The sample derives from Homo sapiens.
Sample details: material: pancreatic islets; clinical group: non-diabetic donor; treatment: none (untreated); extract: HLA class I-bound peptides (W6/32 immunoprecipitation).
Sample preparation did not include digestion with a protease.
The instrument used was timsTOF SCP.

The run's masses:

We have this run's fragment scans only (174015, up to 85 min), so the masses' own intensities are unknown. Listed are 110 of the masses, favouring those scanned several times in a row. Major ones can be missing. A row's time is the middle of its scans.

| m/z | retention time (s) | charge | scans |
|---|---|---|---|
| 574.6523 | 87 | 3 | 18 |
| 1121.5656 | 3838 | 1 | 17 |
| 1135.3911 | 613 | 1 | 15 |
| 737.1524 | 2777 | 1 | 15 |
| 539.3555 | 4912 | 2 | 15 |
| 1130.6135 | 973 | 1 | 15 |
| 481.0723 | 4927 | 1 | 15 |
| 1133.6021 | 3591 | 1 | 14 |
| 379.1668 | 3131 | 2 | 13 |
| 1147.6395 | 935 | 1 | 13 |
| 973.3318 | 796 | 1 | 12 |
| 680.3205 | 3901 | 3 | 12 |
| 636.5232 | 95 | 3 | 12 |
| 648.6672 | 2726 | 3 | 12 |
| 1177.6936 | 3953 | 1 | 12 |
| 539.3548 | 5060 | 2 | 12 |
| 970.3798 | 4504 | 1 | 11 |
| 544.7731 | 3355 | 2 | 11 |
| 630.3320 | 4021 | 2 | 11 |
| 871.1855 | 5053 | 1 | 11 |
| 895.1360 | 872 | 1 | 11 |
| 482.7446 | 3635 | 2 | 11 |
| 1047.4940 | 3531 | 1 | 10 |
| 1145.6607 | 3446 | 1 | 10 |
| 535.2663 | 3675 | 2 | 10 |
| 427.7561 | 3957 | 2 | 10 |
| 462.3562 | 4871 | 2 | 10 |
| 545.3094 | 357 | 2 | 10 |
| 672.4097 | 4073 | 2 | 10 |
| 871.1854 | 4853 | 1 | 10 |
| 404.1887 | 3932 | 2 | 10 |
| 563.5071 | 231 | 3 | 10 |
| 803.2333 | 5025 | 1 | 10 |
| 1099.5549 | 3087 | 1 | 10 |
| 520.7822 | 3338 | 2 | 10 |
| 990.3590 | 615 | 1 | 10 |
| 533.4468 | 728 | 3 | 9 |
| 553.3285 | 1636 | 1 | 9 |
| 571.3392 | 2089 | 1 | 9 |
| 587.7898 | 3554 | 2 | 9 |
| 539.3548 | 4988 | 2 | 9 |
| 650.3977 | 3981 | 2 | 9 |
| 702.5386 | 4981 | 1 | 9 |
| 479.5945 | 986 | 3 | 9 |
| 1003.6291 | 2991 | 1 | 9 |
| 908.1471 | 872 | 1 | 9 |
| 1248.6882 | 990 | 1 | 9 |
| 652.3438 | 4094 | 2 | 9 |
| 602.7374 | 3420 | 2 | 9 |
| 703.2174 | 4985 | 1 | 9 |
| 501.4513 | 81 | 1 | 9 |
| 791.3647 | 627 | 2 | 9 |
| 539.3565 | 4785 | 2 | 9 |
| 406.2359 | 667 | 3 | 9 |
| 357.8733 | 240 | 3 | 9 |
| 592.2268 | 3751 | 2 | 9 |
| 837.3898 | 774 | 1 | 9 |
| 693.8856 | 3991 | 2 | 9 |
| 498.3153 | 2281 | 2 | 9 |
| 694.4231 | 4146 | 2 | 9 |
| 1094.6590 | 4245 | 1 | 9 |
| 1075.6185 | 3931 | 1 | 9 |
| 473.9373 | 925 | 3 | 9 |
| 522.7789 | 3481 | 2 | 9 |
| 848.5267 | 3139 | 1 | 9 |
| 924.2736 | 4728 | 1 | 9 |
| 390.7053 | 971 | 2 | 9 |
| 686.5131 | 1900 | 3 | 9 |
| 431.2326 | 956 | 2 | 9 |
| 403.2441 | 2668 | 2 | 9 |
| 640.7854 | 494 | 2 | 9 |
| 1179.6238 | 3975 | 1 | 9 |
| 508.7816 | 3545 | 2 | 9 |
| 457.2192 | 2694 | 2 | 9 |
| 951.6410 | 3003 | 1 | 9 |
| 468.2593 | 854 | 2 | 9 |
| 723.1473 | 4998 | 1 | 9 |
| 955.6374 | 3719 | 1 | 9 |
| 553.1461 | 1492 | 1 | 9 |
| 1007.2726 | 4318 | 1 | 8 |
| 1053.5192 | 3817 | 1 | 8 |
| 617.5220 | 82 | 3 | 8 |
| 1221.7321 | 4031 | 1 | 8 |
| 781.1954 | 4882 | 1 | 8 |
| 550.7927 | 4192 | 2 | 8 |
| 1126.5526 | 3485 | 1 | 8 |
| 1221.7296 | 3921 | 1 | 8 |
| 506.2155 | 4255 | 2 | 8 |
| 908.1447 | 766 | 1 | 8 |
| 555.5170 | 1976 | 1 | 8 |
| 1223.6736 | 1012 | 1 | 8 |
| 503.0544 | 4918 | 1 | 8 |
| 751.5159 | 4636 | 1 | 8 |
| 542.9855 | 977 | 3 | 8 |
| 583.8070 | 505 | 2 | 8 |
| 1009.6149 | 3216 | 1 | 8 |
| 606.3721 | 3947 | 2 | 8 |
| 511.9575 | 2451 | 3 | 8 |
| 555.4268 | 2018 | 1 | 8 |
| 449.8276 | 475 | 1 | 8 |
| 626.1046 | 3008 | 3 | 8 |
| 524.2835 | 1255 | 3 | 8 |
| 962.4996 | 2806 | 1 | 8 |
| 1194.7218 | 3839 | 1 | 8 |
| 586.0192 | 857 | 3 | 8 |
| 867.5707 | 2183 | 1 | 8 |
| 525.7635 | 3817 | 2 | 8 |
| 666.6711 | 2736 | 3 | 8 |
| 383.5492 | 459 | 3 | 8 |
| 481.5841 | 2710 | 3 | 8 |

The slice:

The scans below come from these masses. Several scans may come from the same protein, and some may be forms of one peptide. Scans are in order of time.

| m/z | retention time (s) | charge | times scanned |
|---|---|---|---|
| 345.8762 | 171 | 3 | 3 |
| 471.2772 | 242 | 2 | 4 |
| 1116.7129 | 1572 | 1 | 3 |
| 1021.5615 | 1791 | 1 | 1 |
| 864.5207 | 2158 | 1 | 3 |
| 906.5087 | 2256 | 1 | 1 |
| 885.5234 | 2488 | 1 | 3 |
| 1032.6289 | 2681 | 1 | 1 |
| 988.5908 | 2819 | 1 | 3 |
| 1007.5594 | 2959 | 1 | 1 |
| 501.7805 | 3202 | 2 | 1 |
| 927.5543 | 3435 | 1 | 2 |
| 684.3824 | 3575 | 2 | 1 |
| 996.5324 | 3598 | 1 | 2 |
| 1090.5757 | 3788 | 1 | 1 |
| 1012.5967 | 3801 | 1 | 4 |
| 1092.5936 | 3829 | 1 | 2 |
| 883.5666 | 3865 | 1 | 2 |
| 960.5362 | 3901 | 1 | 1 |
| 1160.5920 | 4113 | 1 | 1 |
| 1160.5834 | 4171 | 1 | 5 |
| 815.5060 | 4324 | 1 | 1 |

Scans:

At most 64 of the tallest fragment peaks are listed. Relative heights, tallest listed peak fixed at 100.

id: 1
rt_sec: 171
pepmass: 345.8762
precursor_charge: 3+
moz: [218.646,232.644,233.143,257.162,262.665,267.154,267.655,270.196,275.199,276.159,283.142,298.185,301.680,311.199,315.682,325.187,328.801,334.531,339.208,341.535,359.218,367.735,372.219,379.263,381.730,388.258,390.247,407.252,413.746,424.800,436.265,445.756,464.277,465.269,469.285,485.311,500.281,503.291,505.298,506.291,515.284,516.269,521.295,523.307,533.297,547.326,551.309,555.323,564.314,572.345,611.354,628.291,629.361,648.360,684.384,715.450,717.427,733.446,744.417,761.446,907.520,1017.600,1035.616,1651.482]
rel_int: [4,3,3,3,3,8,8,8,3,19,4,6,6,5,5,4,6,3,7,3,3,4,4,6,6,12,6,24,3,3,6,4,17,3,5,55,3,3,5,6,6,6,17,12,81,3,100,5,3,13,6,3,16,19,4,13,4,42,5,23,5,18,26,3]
Suggested sequence: RIHGSPLQK
Certainty: near certain
Next best: none in contention
From: U3 small nucleolar ribonucleoprotein protein MPP10 (MPHOSPH10, O00566)
Assignments:
y3: 388.26
y4: 485.31
y5: 572.35
y6: 629.36
b2: 270.20
b3: 407.25
b4: 464.28
b4^2: 232.64
b5: 551.31
b5^2: 276.16
b6: 648.36
b7: 761.45
y2-H2O: 257.16
y5-NH3: 555.32
y6-H2O: 611.35
b5-H2O: 533.30
b5-H2O^2: 267.15
b6-H2O^2: 315.68
b7-NH3: 744.42
b7-H2O^2: 372.22
a3: 379.26
a5: 523.31
a7: 733.45
p: 1035.62
int(PLQ): 339.21

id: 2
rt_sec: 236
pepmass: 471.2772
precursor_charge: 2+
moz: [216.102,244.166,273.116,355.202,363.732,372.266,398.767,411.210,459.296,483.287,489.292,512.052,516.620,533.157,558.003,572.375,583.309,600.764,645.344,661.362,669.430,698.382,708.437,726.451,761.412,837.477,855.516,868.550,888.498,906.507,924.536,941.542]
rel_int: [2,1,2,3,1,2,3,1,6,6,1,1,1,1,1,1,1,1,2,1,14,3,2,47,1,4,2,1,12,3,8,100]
Suggested sequence: SQGPISKPK
Certainty: near certain
Next best: none in contention
From: Bromodomain-containing protein 2 (BRD2, P25440)
Assignments:
y2: 244.17
y3: 372.27
y4: 459.30
y5: 572.38
y6: 669.43
y7: 726.45
y7^2: 363.73
b2: 216.10
b3: 273.12
b7: 698.38
y7-H2O: 708.44
y8-NH3: 837.48
p: 941.54
int(GPIS): 355.20

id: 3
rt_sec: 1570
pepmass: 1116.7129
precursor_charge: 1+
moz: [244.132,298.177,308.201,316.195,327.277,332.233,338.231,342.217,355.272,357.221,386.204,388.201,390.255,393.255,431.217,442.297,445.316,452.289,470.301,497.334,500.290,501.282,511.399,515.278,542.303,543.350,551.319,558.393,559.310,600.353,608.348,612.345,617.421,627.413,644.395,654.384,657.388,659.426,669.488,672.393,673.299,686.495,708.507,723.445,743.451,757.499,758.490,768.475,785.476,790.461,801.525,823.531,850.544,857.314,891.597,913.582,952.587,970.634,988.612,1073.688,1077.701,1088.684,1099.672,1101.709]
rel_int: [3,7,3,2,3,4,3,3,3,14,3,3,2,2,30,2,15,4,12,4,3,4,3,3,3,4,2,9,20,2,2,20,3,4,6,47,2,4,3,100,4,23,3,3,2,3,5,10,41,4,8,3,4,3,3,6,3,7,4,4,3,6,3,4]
Suggested sequence: TTLDKLLKGK
Certainty: near certain
Next best: none in contention
From: Desmoplakin (DSP, P15924)
Assignments:
y3: 332.23
y4: 445.32
y5: 558.39
y6: 686.50
y7: 801.53
b3: 316.20
b4: 431.22
b5: 559.31
b6: 672.39
b7: 785.48
b8: 913.58
y6-NH3: 669.49
b5-NH3: 542.30
b6-H2O: 654.38
b7-NH3: 768.48
b9-H2O: 952.59
a6: 644.40
p-NH3: 1099.67
int(DK): 244.13
int(KLL): 355.27
int(LDK): 357.22
int(LDKL): 470.30

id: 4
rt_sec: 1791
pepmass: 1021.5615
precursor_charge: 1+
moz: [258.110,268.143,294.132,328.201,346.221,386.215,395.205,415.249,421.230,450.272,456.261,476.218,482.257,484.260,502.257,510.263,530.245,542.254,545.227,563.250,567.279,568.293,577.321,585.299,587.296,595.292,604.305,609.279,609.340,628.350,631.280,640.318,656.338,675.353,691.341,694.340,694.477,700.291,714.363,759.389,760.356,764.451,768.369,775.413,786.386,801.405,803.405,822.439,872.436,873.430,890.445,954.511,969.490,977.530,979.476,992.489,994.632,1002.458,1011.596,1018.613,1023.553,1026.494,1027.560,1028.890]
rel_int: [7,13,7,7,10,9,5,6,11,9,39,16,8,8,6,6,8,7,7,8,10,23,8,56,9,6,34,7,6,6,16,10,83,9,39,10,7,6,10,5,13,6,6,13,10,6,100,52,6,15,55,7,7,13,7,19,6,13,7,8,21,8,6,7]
Suggested sequence: AQKQEAFSI
Certainty: very likely
Next best: none in contention
From: Desmoplakin (DSP, P15924)
Assignments:
y6: 694.34
y7: 822.44
b3: 328.20
b4: 456.26
b5: 585.30
b6: 656.34
b7: 803.41
b8: 890.45
b5-H2O: 567.28
b7-NH3: 786.39
b8-H2O: 872.44
b8-NH3: 873.43
a6: 628.35
a7: 775.41
int(QE): 258.11
int(QEAF): 476.22

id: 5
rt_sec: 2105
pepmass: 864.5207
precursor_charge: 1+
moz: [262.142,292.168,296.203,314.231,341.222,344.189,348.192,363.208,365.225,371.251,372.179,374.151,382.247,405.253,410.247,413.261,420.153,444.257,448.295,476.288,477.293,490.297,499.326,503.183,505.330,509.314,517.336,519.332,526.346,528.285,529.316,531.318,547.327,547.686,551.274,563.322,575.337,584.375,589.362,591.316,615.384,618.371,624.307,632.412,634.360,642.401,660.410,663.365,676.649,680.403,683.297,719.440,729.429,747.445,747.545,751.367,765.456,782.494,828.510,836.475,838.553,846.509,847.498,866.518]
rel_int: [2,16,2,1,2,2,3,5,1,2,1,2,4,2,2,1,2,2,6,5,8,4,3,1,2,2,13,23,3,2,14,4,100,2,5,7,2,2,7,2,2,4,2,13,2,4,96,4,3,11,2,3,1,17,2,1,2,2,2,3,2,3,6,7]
Suggested sequence: ALYKAISV
Certainty: very likely
Next best: none in contention
From: Desmoplakin (DSP, P15924)
Assignments:
y5: 517.34
y6: 680.40
b3: 348.19
b4: 476.29
b5: 547.33
b6: 660.41
b7: 747.45
y5-H2O: 499.33
y6-NH3: 663.37
b5-H2O: 529.32
b6-H2O: 642.40
b7-H2O: 729.43
a4: 448.30
a5: 519.33
a6: 632.41
a7: 719.44
p-H2O: 846.51
p-NH3: 847.50
int(YK): 292.17
int(YKA): 363.21
int(LYK): 405.25

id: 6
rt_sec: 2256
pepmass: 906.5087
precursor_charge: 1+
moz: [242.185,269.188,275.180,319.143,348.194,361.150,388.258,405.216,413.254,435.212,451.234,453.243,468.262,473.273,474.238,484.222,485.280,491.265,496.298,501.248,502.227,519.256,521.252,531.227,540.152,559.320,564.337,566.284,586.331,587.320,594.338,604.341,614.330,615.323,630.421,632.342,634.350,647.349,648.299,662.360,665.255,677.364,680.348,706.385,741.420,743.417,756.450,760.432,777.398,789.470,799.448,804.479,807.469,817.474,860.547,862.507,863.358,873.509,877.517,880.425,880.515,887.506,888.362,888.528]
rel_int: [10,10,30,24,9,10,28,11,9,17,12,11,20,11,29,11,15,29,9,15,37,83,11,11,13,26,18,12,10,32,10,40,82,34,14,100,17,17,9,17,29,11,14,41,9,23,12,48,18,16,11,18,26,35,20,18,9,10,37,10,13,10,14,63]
Suggested sequence: SLFGNIKGA
Certainty: near certain
Next best: none in contention
From: Mannosyl-oligosaccharide 1,2-alpha-mannosidase IA (MAN1A1, P33908)
Assignments:
y3: 275.18
y4: 388.26
y6: 559.32
y7: 706.39
b3: 348.19
b4: 405.22
b5: 519.26
b6: 632.34
b7: 760.43
b8: 817.47
y5-NH3: 485.28
b5-H2O: 501.25
b5-NH3: 502.23
b6-H2O: 614.33
b6-NH3: 615.32
b7-NH3: 743.42
b8-H2O: 799.45
a5: 491.27
a6: 604.34
a8: 789.47
int(IK): 242.19
int(FGN): 319.14
int(GNIK): 413.25

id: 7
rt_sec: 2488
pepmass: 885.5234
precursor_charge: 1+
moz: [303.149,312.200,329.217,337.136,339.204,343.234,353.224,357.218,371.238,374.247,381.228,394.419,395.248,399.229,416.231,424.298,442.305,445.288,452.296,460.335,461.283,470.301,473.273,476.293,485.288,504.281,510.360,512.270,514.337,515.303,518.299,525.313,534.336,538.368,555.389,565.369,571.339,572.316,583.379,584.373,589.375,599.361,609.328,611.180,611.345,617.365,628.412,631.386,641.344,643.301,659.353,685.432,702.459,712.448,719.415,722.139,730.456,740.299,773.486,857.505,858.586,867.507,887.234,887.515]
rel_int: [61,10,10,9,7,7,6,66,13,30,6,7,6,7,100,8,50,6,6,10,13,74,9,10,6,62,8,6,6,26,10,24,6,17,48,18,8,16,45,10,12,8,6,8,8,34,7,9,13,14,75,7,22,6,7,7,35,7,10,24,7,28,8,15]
Suggested sequence: LLSGVLFH
Certainty: near certain
Next best: none in contention
From: Mannosyl-oligosaccharide 1,2-alpha-mannosidase IA (MAN1A1, P33908)
Assignments:
y2: 303.15
y3: 416.23
y4: 515.30
y5: 572.32
y6: 659.35
b4: 371.24
b5: 470.30
b6: 583.38
b7: 730.46
y6-H2O: 641.34
b4-H2O: 353.22
b5-H2O: 452.30
b6-H2O: 565.37
b7-H2O: 712.45
a4: 343.23
a5: 442.31
a6: 555.39
a7: 702.46
p-H2O: 867.51
int(LSGV): 357.22
b6 13C: 584.37

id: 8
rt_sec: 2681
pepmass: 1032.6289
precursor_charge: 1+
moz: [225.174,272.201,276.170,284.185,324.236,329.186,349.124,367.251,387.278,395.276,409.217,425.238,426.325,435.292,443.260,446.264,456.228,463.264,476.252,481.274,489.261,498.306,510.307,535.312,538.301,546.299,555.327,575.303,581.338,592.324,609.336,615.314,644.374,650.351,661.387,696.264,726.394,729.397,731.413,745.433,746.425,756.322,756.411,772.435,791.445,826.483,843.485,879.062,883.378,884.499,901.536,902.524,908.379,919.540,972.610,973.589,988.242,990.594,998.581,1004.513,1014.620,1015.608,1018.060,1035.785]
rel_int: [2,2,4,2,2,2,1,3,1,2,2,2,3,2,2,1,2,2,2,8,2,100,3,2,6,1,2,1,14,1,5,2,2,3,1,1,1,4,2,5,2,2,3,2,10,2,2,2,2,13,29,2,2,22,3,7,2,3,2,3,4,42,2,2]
Suggested sequence: RLLDGAFKL
Certainty: near certain
Next best: none in contention
From: CLIP-associating protein 1 (CLASP1, Q7Z460)
Assignments:
y6: 650.35
b4: 498.31
b5: 555.33
b8: 901.54
y7-H2O: 745.43
y7-NH3: 746.43
b4-NH3: 481.27
b5-NH3: 538.30
b6-NH3: 609.34
b7-NH3: 756.41
b8-NH3: 884.50
p-H2O: 1014.62
p-NH3: 1015.61
int(FK): 276.17
b8 13C: 902.52

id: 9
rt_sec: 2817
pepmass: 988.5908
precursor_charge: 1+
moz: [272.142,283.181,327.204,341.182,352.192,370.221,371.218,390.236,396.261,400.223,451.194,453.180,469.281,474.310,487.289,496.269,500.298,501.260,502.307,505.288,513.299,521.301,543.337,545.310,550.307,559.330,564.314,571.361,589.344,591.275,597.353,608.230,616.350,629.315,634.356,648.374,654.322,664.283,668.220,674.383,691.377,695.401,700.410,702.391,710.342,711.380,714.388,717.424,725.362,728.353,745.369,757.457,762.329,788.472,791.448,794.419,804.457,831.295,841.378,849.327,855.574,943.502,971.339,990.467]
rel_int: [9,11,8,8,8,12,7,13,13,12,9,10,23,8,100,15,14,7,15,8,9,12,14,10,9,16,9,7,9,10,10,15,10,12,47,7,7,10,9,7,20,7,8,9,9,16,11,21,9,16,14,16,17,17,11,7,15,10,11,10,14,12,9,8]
Suggested sequence: ALIGFPSVGK
Certainty: near certain
Next best: none in contention
From: Developmentally-regulated GTP-binding protein 2 (DRG2, P55039)
Assignments:
y4: 390.24
y5: 487.29
y6: 634.36
y7: 691.38
y8: 804.46
b5: 502.31
y5-H2O: 469.28
y6-H2O: 616.35
a5: 474.31
int(PSVG): 341.18
Likely interfering peptide: SLAPVNIFK [z=1] - y4 521.30, b7 695.40, y6 717.42, y7 788.47

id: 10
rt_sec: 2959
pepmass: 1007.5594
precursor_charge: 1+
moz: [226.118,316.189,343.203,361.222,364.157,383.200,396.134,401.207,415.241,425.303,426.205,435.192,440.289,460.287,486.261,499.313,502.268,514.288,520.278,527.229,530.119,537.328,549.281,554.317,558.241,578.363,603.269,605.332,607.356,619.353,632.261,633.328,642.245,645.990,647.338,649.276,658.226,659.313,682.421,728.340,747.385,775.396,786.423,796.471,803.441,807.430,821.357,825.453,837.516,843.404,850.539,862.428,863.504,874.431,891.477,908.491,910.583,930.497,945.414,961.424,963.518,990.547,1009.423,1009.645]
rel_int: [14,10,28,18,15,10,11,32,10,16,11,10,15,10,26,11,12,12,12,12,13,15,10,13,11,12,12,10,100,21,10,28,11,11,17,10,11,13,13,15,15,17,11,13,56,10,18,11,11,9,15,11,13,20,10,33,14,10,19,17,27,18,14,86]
Suggested sequence: ALTDFVRSV
Certainty: near certain
Next best: none in contention
From: Protein CutA (CUTA, O60888)
Assignments:
y3: 361.22
y4: 460.29
y5: 607.36
b4: 401.21
b6: 647.34
b7: 803.44
y3-H2O: 343.20
b7-NH3: 786.42
a6: 619.35

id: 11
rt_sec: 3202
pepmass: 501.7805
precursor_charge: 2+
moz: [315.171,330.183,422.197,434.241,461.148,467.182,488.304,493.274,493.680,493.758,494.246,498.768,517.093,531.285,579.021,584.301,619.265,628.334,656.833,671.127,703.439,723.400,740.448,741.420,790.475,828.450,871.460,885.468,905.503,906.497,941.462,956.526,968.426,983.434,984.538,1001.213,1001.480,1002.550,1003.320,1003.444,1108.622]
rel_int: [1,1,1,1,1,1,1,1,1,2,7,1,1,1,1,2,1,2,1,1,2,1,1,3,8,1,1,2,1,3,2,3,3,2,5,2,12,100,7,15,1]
Suggested sequence: PDSSKLLSGV
Certainty: very likely
Next best: none in contention
From: Mannosyl-oligosaccharide 1,2-alpha-mannosidase IA (MAN1A1, P33908)
Assignments:
y5: 488.30
y7: 703.44
y8: 790.48
y9: 905.50
b6: 628.33
b7: 741.42
b8: 828.45
b9: 885.47
b7-H2O: 723.40
b9-H2O^2: 434.24
p-NH3^2: 493.27
p: 1002.55

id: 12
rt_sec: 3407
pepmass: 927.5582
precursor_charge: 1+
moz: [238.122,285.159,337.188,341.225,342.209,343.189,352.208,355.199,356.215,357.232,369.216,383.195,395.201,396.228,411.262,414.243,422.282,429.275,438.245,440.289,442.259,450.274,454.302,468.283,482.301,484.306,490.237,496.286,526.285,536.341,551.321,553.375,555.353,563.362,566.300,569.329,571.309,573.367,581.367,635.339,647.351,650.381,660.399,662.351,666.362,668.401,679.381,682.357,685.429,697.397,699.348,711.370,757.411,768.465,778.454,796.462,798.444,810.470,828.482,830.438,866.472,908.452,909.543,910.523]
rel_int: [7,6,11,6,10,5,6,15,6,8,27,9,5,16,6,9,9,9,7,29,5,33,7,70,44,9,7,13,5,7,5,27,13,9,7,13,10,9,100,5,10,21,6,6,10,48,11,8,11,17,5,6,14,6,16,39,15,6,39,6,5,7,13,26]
Suggested sequence: VPASLISQL
Certainty: very likely
Next best: KPELISQL (long shot)
From: Nuclear receptor subfamily 2 group F member 6 (NR2F6, P10588)
Assignments for the first candidate:
y5: 573.37
y6: 660.40
y8: 828.48
b4: 355.20
b5: 468.28
b6: 581.37
b7: 668.40
b8: 796.46
y5-H2O: 555.35
y8-H2O: 810.47
b4-H2O: 337.19
b5-H2O: 450.27
b6-H2O: 563.36
b7-H2O: 650.38
b8-H2O: 778.45
a5: 440.29
a6: 553.38
a8: 768.47
p-H2O: 909.54
p-NH3: 910.52
int(PASL): 369.22
int(PASLI): 482.30
int(PASLIS): 569.33

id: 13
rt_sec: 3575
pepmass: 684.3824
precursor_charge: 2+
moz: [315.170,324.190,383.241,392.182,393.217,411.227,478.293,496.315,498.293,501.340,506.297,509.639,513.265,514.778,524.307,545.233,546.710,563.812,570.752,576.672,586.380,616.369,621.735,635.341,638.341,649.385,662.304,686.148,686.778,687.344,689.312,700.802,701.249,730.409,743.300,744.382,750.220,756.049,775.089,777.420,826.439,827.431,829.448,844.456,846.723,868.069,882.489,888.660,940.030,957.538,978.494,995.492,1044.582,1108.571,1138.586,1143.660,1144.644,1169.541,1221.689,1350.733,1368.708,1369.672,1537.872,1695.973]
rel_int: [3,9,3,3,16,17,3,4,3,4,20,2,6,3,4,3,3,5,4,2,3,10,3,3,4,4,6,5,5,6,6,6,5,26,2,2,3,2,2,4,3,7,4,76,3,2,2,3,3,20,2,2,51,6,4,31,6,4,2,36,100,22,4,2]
Suggested sequence: (pyro)-QIVSLNNDQLLK
Certainty: near certain
Next best: none in contention
From: Leucine-rich repeat transmembrane protein FLRT2 (FLRT2, O43155)
Assignments:
y4: 501.34
y5: 616.37
y6: 730.41
y7: 844.46
y8: 957.54
y9: 1044.58
y10: 1143.66
b3: 324.19
b4: 411.23
b5: 524.31
b6: 638.34
b9: 995.49
b10: 1108.57
b11: 1221.69
y7-H2O: 826.44
y7-NH3: 827.43
y10-NH3^2: 563.81
b4-H2O: 393.22
b5-H2O: 506.30
a5: 496.32
int(SLN): 315.17

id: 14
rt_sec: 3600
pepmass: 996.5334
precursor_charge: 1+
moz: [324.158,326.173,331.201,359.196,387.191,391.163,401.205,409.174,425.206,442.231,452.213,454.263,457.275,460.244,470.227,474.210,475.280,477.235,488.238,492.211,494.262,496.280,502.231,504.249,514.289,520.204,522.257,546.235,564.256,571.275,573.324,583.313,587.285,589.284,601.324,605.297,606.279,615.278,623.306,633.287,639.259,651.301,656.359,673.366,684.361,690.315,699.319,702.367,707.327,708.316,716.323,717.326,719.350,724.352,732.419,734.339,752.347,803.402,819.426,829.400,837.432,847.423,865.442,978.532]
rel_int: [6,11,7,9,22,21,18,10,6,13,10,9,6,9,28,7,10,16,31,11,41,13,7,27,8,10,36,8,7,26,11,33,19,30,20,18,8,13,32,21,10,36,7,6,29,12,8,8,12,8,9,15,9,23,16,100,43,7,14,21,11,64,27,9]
Suggested sequence: YTSGLETLL
Certainty: near certain
Next best: none in contention
From: Desmoplakin (DSP, P15924)
Assignments:
y4: 475.28
y7: 732.42
b4: 409.17
b5: 522.26
b6: 651.30
b7: 752.35
b8: 865.44
y4-H2O: 457.28
b4-H2O: 391.16
b5-H2O: 504.25
b6-H2O: 633.29
b7-H2O: 734.34
b8-H2O: 847.42
a3: 324.16
a5: 494.26
a6: 623.31
a7: 724.35
a8: 837.43
p-H2O: 978.53
int(TSGL): 359.20
int(SGLE): 387.19
int(GLET): 401.21

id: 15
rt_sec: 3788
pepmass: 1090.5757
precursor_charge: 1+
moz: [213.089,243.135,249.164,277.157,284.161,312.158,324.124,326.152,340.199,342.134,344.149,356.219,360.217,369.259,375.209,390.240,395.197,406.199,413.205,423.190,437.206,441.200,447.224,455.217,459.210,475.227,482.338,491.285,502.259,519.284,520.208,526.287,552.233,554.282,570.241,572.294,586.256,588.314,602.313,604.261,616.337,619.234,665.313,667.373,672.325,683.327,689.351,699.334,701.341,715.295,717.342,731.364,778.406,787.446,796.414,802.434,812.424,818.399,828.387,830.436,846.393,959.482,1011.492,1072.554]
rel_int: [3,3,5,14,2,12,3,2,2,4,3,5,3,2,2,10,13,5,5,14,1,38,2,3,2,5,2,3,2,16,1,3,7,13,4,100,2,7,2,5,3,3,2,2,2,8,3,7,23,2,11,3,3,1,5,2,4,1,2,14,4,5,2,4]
Suggested sequence: YLIEPDVEL
Certainty: near certain
Next best: none in contention
From: Armadillo repeat-containing protein 8 (ARMC8, Q8IUR7)
Assignments:
y3: 360.22
y5: 572.29
y6: 701.34
b2: 277.16
b3: 390.24
b4: 519.28
b5: 616.34
b6: 731.36
b7: 830.44
b8: 959.48
y2-H2O: 243.14
y5-H2O: 554.28
y6-H2O: 683.33
y7-H2O: 796.41
b7-H2O: 812.42
a2: 249.16
a4: 491.29
a7: 802.43
p-H2O: 1072.55
int(PD): 213.09
int(PDV): 312.16
int(EPD-H2O): 324.12
int(EPD): 342.13
int(DVE): 344.15
int(LIE): 356.22
int(EPDV): 441.20
int(IEPD): 455.22

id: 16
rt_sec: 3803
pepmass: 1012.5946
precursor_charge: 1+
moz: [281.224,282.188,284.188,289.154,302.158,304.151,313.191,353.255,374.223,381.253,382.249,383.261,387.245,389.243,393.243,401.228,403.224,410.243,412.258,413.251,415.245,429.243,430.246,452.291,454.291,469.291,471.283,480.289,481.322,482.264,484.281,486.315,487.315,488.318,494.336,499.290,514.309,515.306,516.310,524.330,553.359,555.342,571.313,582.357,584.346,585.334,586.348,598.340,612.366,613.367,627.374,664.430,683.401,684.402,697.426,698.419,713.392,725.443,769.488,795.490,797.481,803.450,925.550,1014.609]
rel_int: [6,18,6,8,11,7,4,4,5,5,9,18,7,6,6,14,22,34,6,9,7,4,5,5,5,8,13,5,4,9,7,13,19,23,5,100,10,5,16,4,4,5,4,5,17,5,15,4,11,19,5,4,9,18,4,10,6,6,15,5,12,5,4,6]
Suggested sequence: CLALLALPAQ
Certainty: very likely
Next best: none in contention
From: Desert hedgehog protein (DHH, O43323)
Assignments:
y5: 499.29
y6: 612.37
y7: 725.44
b4: 401.23
b5: 514.31
b6: 585.33
b7: 698.42
b8: 795.49
y4-H2O: 410.24
y5-NH3: 482.26
a5: 486.32
b5 13C: 515.31

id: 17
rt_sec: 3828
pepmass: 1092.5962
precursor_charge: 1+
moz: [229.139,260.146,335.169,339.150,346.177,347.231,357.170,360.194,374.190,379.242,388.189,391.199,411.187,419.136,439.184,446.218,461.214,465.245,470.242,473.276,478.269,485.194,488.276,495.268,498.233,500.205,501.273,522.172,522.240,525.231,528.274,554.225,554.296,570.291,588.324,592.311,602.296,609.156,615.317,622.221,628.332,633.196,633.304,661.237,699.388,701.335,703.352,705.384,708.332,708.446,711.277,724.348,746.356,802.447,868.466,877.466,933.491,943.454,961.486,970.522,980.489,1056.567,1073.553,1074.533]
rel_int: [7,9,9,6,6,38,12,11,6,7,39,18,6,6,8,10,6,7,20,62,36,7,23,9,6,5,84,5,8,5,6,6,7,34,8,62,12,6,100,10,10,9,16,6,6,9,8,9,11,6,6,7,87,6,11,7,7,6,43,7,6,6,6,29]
Suggested sequence: (pyro)-QLYINMKSL
Certainty: near certain
Next best: none in contention
From: Desmoplakin (DSP, P15924)
Assignments:
y3: 347.23
y4: 478.27
y5: 592.31
y7: 868.47
b3: 388.19
b4: 501.27
b5: 615.32
b6: 746.36
b8: 961.49
a3: 360.19
a4: 473.28
a8: 933.49
int(MK): 260.15
int(NMK): 374.19
int(YIN): 391.20
int(NMKS): 461.21
int(YINM): 522.24

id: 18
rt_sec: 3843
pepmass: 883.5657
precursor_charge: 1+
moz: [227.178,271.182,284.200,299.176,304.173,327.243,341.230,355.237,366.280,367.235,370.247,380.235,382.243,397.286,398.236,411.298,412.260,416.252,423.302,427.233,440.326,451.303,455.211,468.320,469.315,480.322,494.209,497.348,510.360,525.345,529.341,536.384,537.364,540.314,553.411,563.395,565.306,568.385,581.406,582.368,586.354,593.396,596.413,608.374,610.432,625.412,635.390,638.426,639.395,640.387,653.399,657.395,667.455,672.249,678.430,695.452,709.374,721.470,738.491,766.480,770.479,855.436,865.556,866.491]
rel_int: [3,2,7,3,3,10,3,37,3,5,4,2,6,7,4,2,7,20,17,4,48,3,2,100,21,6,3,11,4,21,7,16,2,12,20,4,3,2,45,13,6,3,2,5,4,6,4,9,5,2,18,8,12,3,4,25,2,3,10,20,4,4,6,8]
Suggested sequence: LLAGLIGGAV
Certainty: near certain
Next best: none in contention
From: Leucine-rich repeat transmembrane protein FLRT2 (FLRT2, O43155)
Assignments:
y5: 416.25
y6: 529.34
y7: 586.35
y8: 657.40
y9: 770.48
b2: 227.18
b4: 355.24
b5: 468.32
b6: 581.41
b7: 638.43
b8: 695.45
b9: 766.48
b6-H2O: 563.40
a4: 327.24
a5: 440.33
a6: 553.41
a7: 610.43
a8: 667.46
a9: 738.49
p-H2O: 865.56
int(GLI): 284.20
int(IGGA): 299.18
b5 13C: 469.32

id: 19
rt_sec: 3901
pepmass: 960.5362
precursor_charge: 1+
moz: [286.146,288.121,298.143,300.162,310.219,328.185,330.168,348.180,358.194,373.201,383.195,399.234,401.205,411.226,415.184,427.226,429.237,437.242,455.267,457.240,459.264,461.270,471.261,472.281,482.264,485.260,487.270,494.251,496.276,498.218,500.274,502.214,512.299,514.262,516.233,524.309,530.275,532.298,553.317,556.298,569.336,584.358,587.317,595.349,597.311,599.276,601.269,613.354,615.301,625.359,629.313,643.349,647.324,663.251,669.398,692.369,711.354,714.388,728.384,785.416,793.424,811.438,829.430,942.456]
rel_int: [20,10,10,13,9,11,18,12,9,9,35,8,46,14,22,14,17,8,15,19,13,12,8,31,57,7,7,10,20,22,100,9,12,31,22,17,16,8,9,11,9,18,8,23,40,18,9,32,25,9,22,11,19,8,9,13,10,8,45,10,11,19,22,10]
Suggested sequence: TIVDALDTL
Certainty: likely
Next best: TLVDALDTL (long shot)
From: Mannosyl-oligosaccharide 1,2-alpha-mannosidase IA (MAN1A1, P33908) (or a close relative)
Assignments for the first candidate:
y3: 348.18
y4: 461.27
y5: 532.30
y6: 647.32
b4: 429.24
b5: 500.27
b6: 613.35
b7: 728.38
b8: 829.43
y3-H2O: 330.17
y6-H2O: 629.31
b4-H2O: 411.23
b5-H2O: 482.26
b6-H2O: 595.35
a5: 472.28
int(IVD): 328.19
int(ALDT): 401.21
int(DALD): 415.18

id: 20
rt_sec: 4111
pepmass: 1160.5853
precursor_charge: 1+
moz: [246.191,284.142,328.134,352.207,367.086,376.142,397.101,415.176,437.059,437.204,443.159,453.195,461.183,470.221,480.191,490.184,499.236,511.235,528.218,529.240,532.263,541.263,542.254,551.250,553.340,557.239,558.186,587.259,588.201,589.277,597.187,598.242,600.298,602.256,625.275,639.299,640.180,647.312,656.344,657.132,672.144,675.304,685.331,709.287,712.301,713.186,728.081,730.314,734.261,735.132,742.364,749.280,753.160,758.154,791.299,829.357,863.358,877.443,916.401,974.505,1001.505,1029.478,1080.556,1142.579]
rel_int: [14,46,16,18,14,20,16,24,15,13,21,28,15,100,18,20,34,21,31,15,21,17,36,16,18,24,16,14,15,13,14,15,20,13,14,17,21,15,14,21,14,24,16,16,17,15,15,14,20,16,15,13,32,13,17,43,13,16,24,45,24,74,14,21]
Suggested sequence: WPWASGGSSIL
Certainty: near certain
Next best: none in contention
From: Mannosyl-oligosaccharide 1,2-alpha-mannosidase IA (MAN1A1, P33908)
Assignments:
y9: 877.44
y10: 974.51
b2: 284.14
b3: 470.22
b4: 541.26
b6: 685.33
b8: 829.36
b9: 916.40
b10: 1029.48
p-H2O: 1142.58
int(PWASG): 499.24

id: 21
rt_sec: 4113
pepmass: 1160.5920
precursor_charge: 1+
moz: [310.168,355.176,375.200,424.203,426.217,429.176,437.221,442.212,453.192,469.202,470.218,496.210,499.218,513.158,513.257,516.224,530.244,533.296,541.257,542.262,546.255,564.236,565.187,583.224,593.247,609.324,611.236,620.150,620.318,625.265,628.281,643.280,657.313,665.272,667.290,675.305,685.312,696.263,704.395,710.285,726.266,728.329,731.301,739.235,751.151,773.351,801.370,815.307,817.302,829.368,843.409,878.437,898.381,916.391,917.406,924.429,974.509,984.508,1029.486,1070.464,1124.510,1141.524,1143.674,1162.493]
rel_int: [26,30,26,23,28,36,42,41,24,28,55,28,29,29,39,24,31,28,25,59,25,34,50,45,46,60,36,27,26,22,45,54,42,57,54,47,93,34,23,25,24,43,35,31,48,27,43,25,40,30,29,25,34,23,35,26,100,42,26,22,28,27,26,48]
Same precursor as scan 20 and at about the same time. Shared peaks include scan 20's b3, b4, b8, b9, b10 and y10.
Suggested sequence: WPWASGGSSIL
Certainty: near certain
Next best: none in contention
From: Mannosyl-oligosaccharide 1,2-alpha-mannosidase IA (MAN1A1, P33908)
Assignments:
y6: 533.30
y7: 620.32
y10: 974.51
b3: 470.22
b4: 541.26
b5: 628.28
b6: 685.31
b8: 829.37
b9: 916.39
b10: 1029.49
b6-H2O: 667.29
b9-H2O: 898.38
a4: 513.26
a6: 657.31
a8: 801.37
int(PWA): 355.18
int(PWAS): 442.21

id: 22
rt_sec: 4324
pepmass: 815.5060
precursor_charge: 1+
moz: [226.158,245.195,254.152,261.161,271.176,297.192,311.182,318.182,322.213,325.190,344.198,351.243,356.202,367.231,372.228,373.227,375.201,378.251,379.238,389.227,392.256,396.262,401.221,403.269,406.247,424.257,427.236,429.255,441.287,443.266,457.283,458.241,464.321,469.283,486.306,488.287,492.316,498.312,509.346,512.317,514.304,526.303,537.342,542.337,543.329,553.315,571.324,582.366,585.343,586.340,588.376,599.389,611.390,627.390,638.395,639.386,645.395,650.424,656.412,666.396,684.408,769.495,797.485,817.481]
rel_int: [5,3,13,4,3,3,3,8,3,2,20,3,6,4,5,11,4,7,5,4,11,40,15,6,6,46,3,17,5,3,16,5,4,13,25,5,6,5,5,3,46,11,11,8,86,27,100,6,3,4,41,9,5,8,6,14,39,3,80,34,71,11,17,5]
Suggested sequence: GLGPVFLL
Certainty: near certain
Next best: none in contention
From: MHC class I polypeptide-related sequence A (MICA, Q29983)
Assignments:
y3: 392.26
y5: 588.38
y6: 645.40
b4: 325.19
b5: 424.26
b6: 571.32
b7: 684.41
b5-H2O: 406.25
b6-H2O: 553.32
b7-H2O: 666.40
a4: 297.19
a5: 396.26
a6: 543.33
a7: 656.41
p-H2O: 797.49
int(GPV): 254.15
int(PVF): 344.20
int(LGPV): 367.23
int(GPVF): 401.22
int(PVFL): 457.28

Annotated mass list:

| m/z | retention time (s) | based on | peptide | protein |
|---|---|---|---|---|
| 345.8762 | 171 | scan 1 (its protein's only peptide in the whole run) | RIHGSPLQK | MPHOSPH10 (rests on one peptide) |
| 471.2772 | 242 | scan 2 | SQGPISKPK | BRD2 |
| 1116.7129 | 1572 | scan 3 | TTLDKLLKGK | DSP |
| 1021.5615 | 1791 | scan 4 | AQKQEAFSI | DSP |
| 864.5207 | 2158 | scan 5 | ALYKAISV | DSP |
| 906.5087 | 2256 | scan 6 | SLFGNIKGA | MAN1A1 |
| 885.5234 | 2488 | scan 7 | LLSGVLFH | MAN1A1 |
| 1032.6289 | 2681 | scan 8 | RLLDGAFKL | CLASP1 |
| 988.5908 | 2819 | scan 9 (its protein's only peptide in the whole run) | ALIGFPSVGK | DRG2 (rests on one peptide) |
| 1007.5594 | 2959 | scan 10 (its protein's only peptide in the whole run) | ALTDFVRSV | CUTA (rests on one peptide) |
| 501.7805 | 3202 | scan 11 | PDSSKLLSGV | MAN1A1 |
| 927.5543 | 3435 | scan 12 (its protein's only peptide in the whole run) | VPASLISQL | NR2F6 (rests on one peptide) |
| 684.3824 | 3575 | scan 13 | (pyro)-QIVSLNNDQLLK | FLRT2 |
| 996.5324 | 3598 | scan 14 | YTSGLETLL | DSP |
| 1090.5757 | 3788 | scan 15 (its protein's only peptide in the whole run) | YLIEPDVEL | ARMC8 (rests on one peptide) |
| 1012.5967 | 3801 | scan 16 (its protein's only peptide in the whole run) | CLALLALPAQ | DHH (rests on one peptide) |
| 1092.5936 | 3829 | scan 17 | (pyro)-QLYINMKSL | DSP |
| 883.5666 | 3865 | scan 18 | LLAGLIGGAV | FLRT2 |
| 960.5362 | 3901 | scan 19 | TIVDALDTL (I or L uncertain) | MAN1A1 (or a close relative) |
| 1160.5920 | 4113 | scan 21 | WPWASGGSSIL | MAN1A1 |
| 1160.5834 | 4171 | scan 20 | WPWASGGSSIL | MAN1A1 |
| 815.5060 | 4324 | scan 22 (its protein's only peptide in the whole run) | GLGPVFLL | MICA (rests on one peptide) |

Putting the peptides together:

- Scans 3, 4, 5, 14 and 17: 5 peptides of Desmoplakin (DSP, P15924). These scans cover residues 151-158, 306-314, 539-547, 968-976 and 1989-1998 of its 2871 residues.
- Scans 6, 7, 11, 19, 20 and 21: 5 peptides of Mannosyl-oligosaccharide 1,2-alpha-mannosidase IA (MAN1A1, P33908). These scans cover residues 63-75, 231-248 and 337-347 of its 653 residues. 1 of the peptides could also come from a close relative.
- Scans 13 and 18: 2 peptides of Leucine-rich repeat transmembrane protein FLRT2 (FLRT2, O43155). These scans cover residues 542-551 and 608-619 of its 660 residues.